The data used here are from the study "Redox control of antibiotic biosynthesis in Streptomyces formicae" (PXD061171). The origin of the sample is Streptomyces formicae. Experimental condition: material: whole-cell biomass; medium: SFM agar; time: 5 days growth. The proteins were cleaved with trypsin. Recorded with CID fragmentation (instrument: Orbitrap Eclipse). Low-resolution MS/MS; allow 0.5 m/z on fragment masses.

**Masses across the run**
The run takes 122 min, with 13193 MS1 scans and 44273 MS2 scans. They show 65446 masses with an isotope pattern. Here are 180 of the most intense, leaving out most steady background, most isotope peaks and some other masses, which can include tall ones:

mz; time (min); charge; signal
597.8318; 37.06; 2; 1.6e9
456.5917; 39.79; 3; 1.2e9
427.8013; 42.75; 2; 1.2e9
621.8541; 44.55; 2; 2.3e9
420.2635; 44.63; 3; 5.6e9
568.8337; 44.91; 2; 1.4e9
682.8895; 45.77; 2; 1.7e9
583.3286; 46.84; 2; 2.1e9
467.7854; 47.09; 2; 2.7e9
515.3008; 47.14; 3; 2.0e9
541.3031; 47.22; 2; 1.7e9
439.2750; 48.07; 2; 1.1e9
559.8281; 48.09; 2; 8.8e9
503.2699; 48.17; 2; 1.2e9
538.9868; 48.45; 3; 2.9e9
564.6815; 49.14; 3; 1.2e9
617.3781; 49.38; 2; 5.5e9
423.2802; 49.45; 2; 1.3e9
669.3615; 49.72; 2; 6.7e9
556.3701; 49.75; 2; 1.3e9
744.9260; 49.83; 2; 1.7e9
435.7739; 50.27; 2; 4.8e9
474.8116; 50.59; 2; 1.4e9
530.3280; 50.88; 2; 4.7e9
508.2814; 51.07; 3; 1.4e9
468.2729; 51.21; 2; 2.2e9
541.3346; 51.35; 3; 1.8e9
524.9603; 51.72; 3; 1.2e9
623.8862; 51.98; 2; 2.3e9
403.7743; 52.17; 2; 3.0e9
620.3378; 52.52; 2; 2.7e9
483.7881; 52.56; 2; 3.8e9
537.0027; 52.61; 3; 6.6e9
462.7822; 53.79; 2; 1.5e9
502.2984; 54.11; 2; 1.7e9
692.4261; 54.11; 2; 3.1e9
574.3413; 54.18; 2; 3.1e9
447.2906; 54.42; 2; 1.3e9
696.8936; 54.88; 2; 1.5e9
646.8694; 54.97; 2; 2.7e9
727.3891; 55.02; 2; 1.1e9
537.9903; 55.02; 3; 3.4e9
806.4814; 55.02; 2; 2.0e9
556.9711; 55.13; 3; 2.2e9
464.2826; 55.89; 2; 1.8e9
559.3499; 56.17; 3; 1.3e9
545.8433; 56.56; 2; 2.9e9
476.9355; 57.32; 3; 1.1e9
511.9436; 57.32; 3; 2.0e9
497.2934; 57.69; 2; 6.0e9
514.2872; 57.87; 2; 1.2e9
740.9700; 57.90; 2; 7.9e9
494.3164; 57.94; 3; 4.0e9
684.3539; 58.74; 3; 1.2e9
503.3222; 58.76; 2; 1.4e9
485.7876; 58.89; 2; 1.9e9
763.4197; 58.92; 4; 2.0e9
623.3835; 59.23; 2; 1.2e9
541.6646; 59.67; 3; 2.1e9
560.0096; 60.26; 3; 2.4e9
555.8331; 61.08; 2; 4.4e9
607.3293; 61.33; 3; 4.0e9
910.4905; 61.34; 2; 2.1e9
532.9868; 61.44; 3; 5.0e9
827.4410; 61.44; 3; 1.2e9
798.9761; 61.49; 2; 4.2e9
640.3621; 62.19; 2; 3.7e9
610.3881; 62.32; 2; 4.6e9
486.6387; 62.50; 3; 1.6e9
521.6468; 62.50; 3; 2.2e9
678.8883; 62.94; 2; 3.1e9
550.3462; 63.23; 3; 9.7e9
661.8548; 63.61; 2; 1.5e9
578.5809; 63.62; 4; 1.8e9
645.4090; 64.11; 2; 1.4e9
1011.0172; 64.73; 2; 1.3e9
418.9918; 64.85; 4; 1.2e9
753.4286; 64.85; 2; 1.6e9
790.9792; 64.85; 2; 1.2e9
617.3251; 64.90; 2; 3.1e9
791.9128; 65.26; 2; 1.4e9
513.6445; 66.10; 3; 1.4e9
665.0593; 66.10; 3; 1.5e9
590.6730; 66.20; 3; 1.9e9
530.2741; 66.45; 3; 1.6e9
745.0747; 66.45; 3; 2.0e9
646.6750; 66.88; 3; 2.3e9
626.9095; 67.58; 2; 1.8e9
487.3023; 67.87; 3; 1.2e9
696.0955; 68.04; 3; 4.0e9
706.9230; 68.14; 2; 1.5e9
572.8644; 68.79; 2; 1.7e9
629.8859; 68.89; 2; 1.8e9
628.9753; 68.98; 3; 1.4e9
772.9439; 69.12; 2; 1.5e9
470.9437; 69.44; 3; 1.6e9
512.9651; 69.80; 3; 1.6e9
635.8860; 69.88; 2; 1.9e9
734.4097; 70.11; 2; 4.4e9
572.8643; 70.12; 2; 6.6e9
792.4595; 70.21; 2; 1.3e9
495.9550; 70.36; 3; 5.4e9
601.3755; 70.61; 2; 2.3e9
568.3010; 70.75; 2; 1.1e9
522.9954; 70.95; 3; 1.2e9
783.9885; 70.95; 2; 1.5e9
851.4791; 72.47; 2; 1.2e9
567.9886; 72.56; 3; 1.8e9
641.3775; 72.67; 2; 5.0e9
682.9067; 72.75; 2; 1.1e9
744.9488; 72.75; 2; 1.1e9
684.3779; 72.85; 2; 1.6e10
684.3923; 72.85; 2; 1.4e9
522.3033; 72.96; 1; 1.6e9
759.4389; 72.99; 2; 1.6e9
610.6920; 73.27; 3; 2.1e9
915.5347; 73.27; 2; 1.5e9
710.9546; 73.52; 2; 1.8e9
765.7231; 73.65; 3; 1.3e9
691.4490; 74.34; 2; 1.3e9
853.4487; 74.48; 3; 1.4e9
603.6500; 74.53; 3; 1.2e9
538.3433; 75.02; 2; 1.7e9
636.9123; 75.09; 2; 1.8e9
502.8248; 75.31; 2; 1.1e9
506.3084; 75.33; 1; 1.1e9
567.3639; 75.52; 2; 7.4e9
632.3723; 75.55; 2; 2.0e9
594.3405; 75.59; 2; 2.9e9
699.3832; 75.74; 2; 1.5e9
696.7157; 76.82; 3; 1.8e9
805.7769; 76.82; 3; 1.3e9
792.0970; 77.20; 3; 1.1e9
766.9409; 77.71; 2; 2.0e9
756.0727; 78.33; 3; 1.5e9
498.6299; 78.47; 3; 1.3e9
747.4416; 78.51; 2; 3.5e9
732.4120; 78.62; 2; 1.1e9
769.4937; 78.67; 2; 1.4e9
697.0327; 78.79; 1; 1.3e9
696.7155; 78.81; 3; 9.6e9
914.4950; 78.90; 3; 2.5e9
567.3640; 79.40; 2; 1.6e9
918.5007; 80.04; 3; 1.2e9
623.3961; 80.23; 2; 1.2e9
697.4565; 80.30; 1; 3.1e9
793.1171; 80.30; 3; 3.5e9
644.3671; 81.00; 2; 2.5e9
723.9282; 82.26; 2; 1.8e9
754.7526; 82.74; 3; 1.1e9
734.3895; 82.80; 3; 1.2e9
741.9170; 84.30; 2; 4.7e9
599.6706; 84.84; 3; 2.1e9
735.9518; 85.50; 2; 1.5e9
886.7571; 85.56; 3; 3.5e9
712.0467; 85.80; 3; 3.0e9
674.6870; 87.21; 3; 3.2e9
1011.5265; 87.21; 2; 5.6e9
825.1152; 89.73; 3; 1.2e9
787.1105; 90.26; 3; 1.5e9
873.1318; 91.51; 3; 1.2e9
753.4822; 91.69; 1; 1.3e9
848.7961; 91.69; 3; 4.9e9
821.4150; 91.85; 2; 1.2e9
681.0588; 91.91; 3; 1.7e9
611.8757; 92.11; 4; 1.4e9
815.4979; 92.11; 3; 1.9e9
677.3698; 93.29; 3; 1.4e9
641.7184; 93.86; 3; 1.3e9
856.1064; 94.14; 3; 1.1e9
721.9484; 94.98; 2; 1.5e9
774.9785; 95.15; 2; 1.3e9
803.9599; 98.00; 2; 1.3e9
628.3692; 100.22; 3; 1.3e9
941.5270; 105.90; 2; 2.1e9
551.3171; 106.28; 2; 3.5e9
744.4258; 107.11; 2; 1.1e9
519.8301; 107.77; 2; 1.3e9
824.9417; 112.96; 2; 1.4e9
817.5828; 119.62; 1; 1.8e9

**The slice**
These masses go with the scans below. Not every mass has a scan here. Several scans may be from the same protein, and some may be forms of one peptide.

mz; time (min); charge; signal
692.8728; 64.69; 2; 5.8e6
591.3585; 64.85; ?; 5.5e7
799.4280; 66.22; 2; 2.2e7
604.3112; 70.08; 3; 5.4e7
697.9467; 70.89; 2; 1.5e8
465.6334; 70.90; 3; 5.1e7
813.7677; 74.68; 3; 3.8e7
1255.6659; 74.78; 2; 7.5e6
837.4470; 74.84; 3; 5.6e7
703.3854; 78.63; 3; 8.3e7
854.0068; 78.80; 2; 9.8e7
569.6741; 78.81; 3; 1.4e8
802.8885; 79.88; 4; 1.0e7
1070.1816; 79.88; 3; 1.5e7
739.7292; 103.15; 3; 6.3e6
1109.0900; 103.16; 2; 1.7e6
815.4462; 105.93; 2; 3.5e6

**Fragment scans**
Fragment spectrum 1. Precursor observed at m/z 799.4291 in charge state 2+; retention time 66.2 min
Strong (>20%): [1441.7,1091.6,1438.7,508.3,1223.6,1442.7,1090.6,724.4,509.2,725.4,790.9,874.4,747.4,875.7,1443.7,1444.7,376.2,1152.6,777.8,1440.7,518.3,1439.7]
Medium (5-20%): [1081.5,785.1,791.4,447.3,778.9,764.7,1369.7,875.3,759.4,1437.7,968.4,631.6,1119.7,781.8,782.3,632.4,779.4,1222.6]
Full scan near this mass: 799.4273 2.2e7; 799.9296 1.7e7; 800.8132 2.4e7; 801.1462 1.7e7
Candidate sequences:
#1 (+304.21)-AAALQDTDFSVR: 99%
Annotation: 508.3 y4 | 724.4 y6 | 1222.6 y11 | 376.2 b1 | 447.3 b2 | 518.3 b3 | 631.6 b4 | 759.4 b5 | 874.4 b6 | 1090.6 b8 | 875.3 b6 13C

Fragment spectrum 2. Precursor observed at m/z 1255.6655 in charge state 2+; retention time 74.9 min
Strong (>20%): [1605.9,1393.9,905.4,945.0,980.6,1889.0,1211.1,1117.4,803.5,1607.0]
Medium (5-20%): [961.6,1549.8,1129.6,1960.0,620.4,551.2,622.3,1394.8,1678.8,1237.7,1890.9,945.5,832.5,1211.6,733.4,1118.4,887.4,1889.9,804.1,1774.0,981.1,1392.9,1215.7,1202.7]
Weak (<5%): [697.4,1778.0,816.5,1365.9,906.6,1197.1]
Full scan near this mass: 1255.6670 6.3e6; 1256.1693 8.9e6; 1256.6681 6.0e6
Candidate sequences:
#1 (+304.21)-VTDLVEK(+304.21)PDPADAPSNYA: 99%
Annotation: 551.2 y5 | 622.3 y6 | 905.4 y9 | 1117.4 y11 | 1549.8 y12 | 1678.8 y13 | 1778.0 y14 | 1890.9 y15 | 620.4 b3 | 733.4 b4 | 832.5 b5 | 961.6 b6 | 1393.9 b7 | 1605.9 b9 | 803.5 b9^2 | 1774.0 b11 | 1889.0 b12 | 945.0 b12^2 | 1960.0 b13 | 980.6 b13^2 | 1129.6 b16^2 | 1211.1 b17^2 | 887.4 y9-H2O | 1365.9 a7 | 906.6 y9 13C | 1118.4 y11 13C | 1394.8 b7 13C | 1607.0 b9 13C | 1889.9 b12 13C

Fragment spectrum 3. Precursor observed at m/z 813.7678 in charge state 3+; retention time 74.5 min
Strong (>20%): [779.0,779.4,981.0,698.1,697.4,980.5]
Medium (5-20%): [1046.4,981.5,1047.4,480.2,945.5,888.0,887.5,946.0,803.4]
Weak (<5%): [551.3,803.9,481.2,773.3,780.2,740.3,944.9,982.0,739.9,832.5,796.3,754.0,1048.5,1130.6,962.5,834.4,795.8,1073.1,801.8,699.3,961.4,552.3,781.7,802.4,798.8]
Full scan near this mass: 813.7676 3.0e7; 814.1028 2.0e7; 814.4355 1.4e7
Compared with scan 2, this peptide measures about 71.03 Da lighter. Shared peaks include that scan's b5, b6, b9^2, b12^2 and b13^2. Moved by the same mass: scan 2's y5 to 480.2 (y4 here), y6 to 551.3 (y5 here), y9 to 834.4 (y8 here), y11 to 1046.4 (y10 here).
Candidate sequences:
#1 (+304.21)-VTDLVEK(+304.21)PDPADAPSNY: 99%
Annotation: 480.2 y4 | 551.3 y5 | 834.4 y8 | 1046.4 y10 | 739.9 y11^2 | 832.5 b5 | 961.4 b6 | 697.4 b7^2 | 803.4 b9^2 | 887.5 b11^2 | 945.5 b12^2 | 981.0 b13^2 | 481.2 y4 13C | 552.3 y5 13C | 1047.4 y10 13C

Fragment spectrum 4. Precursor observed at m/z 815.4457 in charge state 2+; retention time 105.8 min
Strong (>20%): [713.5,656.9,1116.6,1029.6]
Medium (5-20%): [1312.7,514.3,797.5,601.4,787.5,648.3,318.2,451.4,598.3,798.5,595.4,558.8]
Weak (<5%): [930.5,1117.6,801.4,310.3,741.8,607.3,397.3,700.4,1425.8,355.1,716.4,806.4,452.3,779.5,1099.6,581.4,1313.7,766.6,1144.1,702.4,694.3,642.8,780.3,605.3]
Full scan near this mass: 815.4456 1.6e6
Candidate sequences:
#1 (+304.21)-LYGYEVSPVLW: 99%
Annotation: 318.2 y2 | 514.3 y4 | 601.4 y5 | 700.4 y6 | 581.4 b2 | 801.4 b4 | 930.5 b5 | 1029.6 b6 | 1116.6 b7 | 1312.7 b9 | 1425.8 b10 | 1099.6 b7-NH3 | 806.4 prec-H2O^2 | 1117.6 b7 13C | 1313.7 b9 13C

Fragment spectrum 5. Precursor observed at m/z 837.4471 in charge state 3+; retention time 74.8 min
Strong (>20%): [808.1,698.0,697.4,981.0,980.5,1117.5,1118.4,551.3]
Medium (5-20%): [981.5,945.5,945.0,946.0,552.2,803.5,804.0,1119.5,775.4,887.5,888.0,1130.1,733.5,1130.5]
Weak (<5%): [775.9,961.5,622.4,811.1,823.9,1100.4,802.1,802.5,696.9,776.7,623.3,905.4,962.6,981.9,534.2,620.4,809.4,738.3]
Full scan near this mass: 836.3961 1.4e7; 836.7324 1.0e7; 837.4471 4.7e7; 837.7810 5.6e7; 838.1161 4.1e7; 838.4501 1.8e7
Same neutral mass as scan 2, in a different charge state and at about the same time. Shared peaks include that scan's b6, b9^2, b12^2, b13^2, y5, y6, y9 and y11.
Candidate sequences:
#1 (+304.21)-VTDLVEK(+304.21)PDPADAPSNYA: 99%
Annotation: 551.3 y5 | 622.4 y6 | 905.4 y9 | 1117.5 y11 | 775.4 y12^2 | 620.4 b3 | 733.5 b4 | 961.5 b6 | 697.4 b7^2 | 803.5 b9^2 | 945.5 b12^2 | 980.5 b13^2 | 534.2 y5-NH3 | 1100.4 y11-NH3 | 552.2 y5 13C | 962.6 b6 13C

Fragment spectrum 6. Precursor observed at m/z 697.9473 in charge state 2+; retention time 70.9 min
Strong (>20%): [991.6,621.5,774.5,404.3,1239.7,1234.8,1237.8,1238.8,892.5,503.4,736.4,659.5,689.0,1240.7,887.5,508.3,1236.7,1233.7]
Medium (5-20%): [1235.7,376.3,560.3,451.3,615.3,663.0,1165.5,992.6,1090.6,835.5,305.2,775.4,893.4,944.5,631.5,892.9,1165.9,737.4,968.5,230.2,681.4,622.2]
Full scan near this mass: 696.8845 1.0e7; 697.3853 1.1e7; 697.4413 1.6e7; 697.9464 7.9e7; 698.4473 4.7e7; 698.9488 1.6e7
Candidate sequences:
#1 (+304.21)-VVGVDLGK(+304.21): 99%
Annotation: 451.3 y1 | 508.3 y2 | 621.5 y3 | 736.4 y4 | 835.5 y5 | 892.5 y6 | 991.6 y7 | 404.3 b1 | 503.4 b2 | 560.3 b3 | 659.5 b4 | 774.5 b5 | 887.5 b6 | 944.5 b7 | 376.3 a1 | 631.5 a4 | 689.0 prec-H2O^2 | 737.4 y4 13C | 775.4 b5 13C | 992.6 y7 13C

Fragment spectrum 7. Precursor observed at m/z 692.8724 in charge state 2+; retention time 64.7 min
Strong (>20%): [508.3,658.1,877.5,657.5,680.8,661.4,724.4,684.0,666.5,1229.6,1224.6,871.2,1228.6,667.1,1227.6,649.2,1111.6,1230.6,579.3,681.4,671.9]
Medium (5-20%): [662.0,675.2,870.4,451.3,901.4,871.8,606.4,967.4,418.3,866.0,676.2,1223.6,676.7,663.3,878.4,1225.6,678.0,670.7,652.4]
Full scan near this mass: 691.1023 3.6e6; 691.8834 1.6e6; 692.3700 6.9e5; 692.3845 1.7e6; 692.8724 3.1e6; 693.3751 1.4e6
Relative to scan 1, this peptide measures about 213.11 Da lighter. Shared peaks include that scan's y4 and y6. Moved by the same mass: scan 1's b4 to 418.3 (b1 here), b6 to 661.4 (b3 here), b8 to 877.5 (b5 here).
Candidate sequences:
#1 (+304.21)-LQDTDFSVR: 95%
Annotation: 508.3 y4 | 724.4 y6 | 967.4 y8 | 418.3 b1 | 661.4 b3 | 877.5 b5 | 1111.6 b7 | 684.0 prec-H2O^2 | 878.4 b5 13C

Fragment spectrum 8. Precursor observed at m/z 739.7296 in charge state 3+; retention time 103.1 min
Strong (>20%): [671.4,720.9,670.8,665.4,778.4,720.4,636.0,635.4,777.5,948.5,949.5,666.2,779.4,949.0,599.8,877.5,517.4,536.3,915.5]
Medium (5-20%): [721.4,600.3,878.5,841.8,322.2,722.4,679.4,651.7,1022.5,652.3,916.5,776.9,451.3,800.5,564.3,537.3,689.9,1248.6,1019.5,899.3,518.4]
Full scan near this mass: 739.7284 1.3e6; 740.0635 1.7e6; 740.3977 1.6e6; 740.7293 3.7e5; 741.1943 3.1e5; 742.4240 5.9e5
Candidate sequences:
#1 (+304.21)-VLPGEDPDAAAVLEDVFR: 99%
Annotation: 322.2 y2 | 536.3 y4 | 665.4 y5 | 778.4 y6 | 877.5 y7 | 948.5 y8 | 1019.5 y9 | 651.7 y12^2 | 517.4 b2 | 671.4 b4 | 800.5 b5 | 915.5 b6 | 564.3 b8^2 | 599.8 b9^2 | 635.4 b10^2 | 670.8 b11^2 | 720.4 b12^2 | 776.9 b13^2 | 841.8 b14^2 | 949.0 b16^2 | 1022.5 b17^2 | 518.4 b2 13C | 537.3 y4 13C | 666.2 y5 13C | 779.4 y6 13C | 878.5 y7 13C | 916.5 b6 13C

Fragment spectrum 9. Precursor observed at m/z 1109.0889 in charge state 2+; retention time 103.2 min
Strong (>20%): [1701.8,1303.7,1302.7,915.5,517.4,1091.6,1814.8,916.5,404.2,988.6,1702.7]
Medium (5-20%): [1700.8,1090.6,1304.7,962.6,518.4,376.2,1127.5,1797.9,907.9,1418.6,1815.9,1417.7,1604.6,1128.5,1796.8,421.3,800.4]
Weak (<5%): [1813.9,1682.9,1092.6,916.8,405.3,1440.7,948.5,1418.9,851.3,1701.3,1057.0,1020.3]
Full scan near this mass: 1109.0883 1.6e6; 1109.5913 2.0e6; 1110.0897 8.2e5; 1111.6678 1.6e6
The same neutral mass as scan 8, at another charge and at about the same time. Shared peaks include that scan's b2, b5, b6 and y8.
Candidate sequences:
#1 (+304.21)-VLPGEDPDAAAVLEDVFR: 90%
Annotation: 421.3 y3 | 948.5 y8 | 1090.6 y10 | 1302.7 y12 | 1417.7 y13 | 1700.8 y16 | 1813.9 y17 | 907.9 y17^2 | 404.2 b1 | 517.4 b2 | 800.4 b5 | 915.5 b6 | 1127.5 b8 | 1682.9 y16-H2O | 376.2 a1 | 405.3 b1 13C | 518.4 b2 13C | 916.5 b6 13C | 1128.5 b8 13C

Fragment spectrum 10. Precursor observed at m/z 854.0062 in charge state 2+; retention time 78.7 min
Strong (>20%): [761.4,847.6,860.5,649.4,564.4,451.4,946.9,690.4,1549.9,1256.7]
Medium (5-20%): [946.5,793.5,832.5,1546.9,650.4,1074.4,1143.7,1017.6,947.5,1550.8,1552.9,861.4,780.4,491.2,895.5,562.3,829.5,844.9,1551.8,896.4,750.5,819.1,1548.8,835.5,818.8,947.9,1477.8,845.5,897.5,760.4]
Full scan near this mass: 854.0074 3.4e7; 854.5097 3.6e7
Candidate sequences:
#1 (+304.21)-GEAQAVPWLK(+304.21): 99%
Annotation: 451.4 y1 | 564.4 y2 | 750.5 y3 | 847.6 y4 | 946.5 y5 | 1017.6 y6 | 491.2 b2 | 562.3 b3 | 690.4 b4 | 761.4 b5 | 860.5 b6 | 1143.7 b8 | 1256.7 b9 | 829.5 y4-H2O | 832.5 a6 | 844.9 prec-H2O^2 | 861.4 b6 13C

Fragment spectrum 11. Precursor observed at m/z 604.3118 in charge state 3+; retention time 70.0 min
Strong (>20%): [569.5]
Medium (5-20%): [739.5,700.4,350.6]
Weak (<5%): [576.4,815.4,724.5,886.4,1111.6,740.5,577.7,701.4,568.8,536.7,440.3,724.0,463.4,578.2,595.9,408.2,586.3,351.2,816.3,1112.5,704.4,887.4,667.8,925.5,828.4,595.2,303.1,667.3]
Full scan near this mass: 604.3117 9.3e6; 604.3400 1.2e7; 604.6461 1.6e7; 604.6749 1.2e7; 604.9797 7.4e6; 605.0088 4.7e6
Candidate sequences:
#1 (+304.21)-GLTYWADPYHQR: 99%
Annotation: 700.4 y5 | 350.6 y5^2 | 815.4 y6 | 886.4 y7 | 576.4 b3 | 739.5 b4 | 1111.6 b7 | 701.4 y5 13C | 740.5 b4 13C | 816.3 y6 13C | 887.4 y7 13C | 1112.5 b7 13C

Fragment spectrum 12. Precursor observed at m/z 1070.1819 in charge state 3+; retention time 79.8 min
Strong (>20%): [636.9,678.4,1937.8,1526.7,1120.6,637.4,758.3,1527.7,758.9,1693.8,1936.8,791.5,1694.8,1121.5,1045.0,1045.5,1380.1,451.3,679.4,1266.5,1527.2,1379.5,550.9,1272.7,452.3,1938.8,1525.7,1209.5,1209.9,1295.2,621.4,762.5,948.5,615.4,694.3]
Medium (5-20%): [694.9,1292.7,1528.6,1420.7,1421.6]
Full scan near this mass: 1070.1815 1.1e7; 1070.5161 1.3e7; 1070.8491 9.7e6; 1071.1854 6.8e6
Candidate sequences:
#1 (+304.21)-FYFGEGDATGAASDAGN(+0.98)GDGDHLGGLK(+304.21): 98%
Annotation: 451.3 y1 | 621.4 y3 | 678.4 y4 | 791.5 y5 | 550.9 y8^2 | 1272.7 y10 | 636.9 y10^2 | 694.3 y11^2 | 758.3 y13^2 | 1045.0 y20^2 | 615.4 b2 | 762.5 b3 | 948.5 b5 | 1120.6 b7 | 1292.7 b9 | 1420.7 b11 | 1693.8 b14 | 1936.8 b17 | 1209.5 b22^2 | 1266.5 b23^2 | 1380.1 b26^2 | 679.4 y4 13C | 1121.5 b7 13C | 1421.6 b11 13C | 1694.8 b14 13C

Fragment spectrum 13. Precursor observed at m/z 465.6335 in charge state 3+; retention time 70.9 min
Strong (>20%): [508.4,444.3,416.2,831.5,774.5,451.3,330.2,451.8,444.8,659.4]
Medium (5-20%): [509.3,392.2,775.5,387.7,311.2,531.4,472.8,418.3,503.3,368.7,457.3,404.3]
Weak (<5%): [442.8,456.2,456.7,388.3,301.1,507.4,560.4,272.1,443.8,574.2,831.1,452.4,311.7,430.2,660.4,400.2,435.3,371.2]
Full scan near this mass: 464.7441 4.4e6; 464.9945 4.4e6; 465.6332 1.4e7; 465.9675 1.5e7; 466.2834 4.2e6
Same neutral mass as scan 6, at another charge and at about the same time. Shared peaks include scan 6's b1, b2, b3, b4, b5, y1 and y2.
Candidate sequences:
#1 (+304.21)-VVGVDLGK(+304.21): 99%
Annotation: 451.3 y1 | 508.4 y2 | 311.2 y3^2 | 368.7 y4^2 | 418.3 y5^2 | 404.3 b1 | 503.3 b2 | 560.4 b3 | 659.4 b4 | 330.2 b4^2 | 774.5 b5 | 387.7 b5^2 | 444.3 b6^2 | 472.8 b7^2 | 435.3 b6-H2O^2 | 509.3 y2 13C | 660.4 b4 13C | 775.5 b5 13C

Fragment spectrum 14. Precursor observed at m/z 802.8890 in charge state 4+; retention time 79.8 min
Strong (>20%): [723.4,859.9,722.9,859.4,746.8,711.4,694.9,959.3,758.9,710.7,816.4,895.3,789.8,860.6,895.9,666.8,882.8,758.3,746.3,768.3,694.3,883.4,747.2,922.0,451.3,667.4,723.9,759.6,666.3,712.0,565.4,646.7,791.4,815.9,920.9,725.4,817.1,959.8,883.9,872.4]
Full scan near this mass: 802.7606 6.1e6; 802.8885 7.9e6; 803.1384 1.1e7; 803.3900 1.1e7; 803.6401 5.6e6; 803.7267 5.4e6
Candidate sequences:
#1 (+304.21)-FYFGEGDATGAASDAGN(+0.98)GDGDHLGGLK(+304.21): 75%
Annotation: 451.3 y1 | 791.4 y5 | 758.9 y13^2 | 815.9 y14^2 | 859.4 y15^2 | 895.3 y16^2 | 959.3 y18^2 | 789.8 b13^2 | 959.8 b17-H2O^2

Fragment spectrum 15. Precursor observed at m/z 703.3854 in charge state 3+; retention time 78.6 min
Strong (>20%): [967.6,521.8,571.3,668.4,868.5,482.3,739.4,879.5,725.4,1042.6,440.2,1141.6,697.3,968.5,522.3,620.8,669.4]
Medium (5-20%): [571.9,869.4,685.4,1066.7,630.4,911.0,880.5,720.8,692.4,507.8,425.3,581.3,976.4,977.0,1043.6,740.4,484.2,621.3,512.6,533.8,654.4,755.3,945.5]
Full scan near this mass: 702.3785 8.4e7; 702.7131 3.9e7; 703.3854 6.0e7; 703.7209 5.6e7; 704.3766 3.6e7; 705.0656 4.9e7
Candidate sequences:
#1 (+304.21)-SYLGPGYVVEASVGHIR: 99%
Annotation: 425.3 y3 | 482.3 y4 | 581.3 y5 | 739.4 y7 | 868.5 y8 | 484.2 y9^2 | 1066.7 y10 | 533.8 y10^2 | 692.4 y13^2 | 725.4 b4 | 879.5 b6 | 1042.6 b7 | 521.8 b7^2 | 1141.6 b8 | 571.3 b8^2 | 620.8 b9^2 | 685.4 b10^2 | 911.0 b15^2 | 755.3 b12-H2O^2 | 668.4 y6 or b3 | 720.8 y14^2 or b11^2 | 967.6 y9 or b16^2 | 740.4 y7 13C | 869.4 y8 13C | 880.5 b6 13C | 1043.6 b7 13C

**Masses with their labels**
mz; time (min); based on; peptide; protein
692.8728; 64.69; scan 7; (+304.21)-LQDTDFSVR; topA
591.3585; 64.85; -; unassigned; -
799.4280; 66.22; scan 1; (+304.21)-AAALQDTDFSVR; topA
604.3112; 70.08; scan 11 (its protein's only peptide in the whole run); (+304.21)-GLTYWADPYHQR; Glyoxalase/Bleomycin resistance protein/dioxygenase domain (A0A291QF46) (rests on one peptide)
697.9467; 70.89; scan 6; (+304.21)-VVGVDLGK(+304.21); Dihydrolipoamide dehydrogenase (A0A291QE33)
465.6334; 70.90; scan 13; (+304.21)-VVGVDLGK(+304.21); Dihydrolipoamide dehydrogenase (A0A291QE33)
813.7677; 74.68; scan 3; (+304.21)-VTDLVEK(+304.21)PDPADAPSNY; UTP--glucose-1-phosphate uridylyltransferase (A0A291Q9L7)
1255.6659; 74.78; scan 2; (+304.21)-VTDLVEK(+304.21)PDPADAPSNYA; UTP--glucose-1-phosphate uridylyltransferase (A0A291Q9L7)
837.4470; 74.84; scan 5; (+304.21)-VTDLVEK(+304.21)PDPADAPSNYA; UTP--glucose-1-phosphate uridylyltransferase (A0A291Q9L7)
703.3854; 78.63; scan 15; (+304.21)-SYLGPGYVVEASVGHIR; topA
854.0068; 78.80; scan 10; (+304.21)-GEAQAVPWLK(+304.21); topA
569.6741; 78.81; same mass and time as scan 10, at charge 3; (+304.21)-GEAQAVPWLK(+304.21); topA
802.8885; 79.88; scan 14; (+304.21)-FYFGEGDATGAASDAGN(+0.98)GDGDHLGGLK(+304.21) (uncertain); topA, if the peptide is right
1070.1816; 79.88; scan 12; (+304.21)-FYFGEGDATGAASDAGN(+0.98)GDGDHLGGLK(+304.21); topA
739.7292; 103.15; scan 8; (+304.21)-VLPGEDPDAAAVLEDVFR; Dihydrolipoamide dehydrogenase (A0A291QE33)
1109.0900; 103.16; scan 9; (+304.21)-VLPGEDPDAAAVLEDVFR; Dihydrolipoamide dehydrogenase (A0A291QE33)
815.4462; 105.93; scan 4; (+304.21)-LYGYEVSPVLW; topA

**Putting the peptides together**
- Scans 1, 4, 7, 10, 12 and 15: 6 peptides of DNA topoisomerase 1 (topA, A0A291QD26). These scans cover residues 28-44, 166-176, 272-283, 582-591 and 593-619 of its 947 residues. Scan 14 may belong here too.
- Scans 2, 3 and 5: 2 peptides of UTP--glucose-1-phosphate uridylyltransferase (KY5_3383c, A0A291Q9L7). These scans cover residues 194-211 of its 304 residues.
- Scans 6, 8, 9 and 13: 2 peptides of Dihydrolipoamide dehydrogenase (KY5_5052, A0A291QE33). These scans cover residues 87-94 and 226-243 of its 482 residues.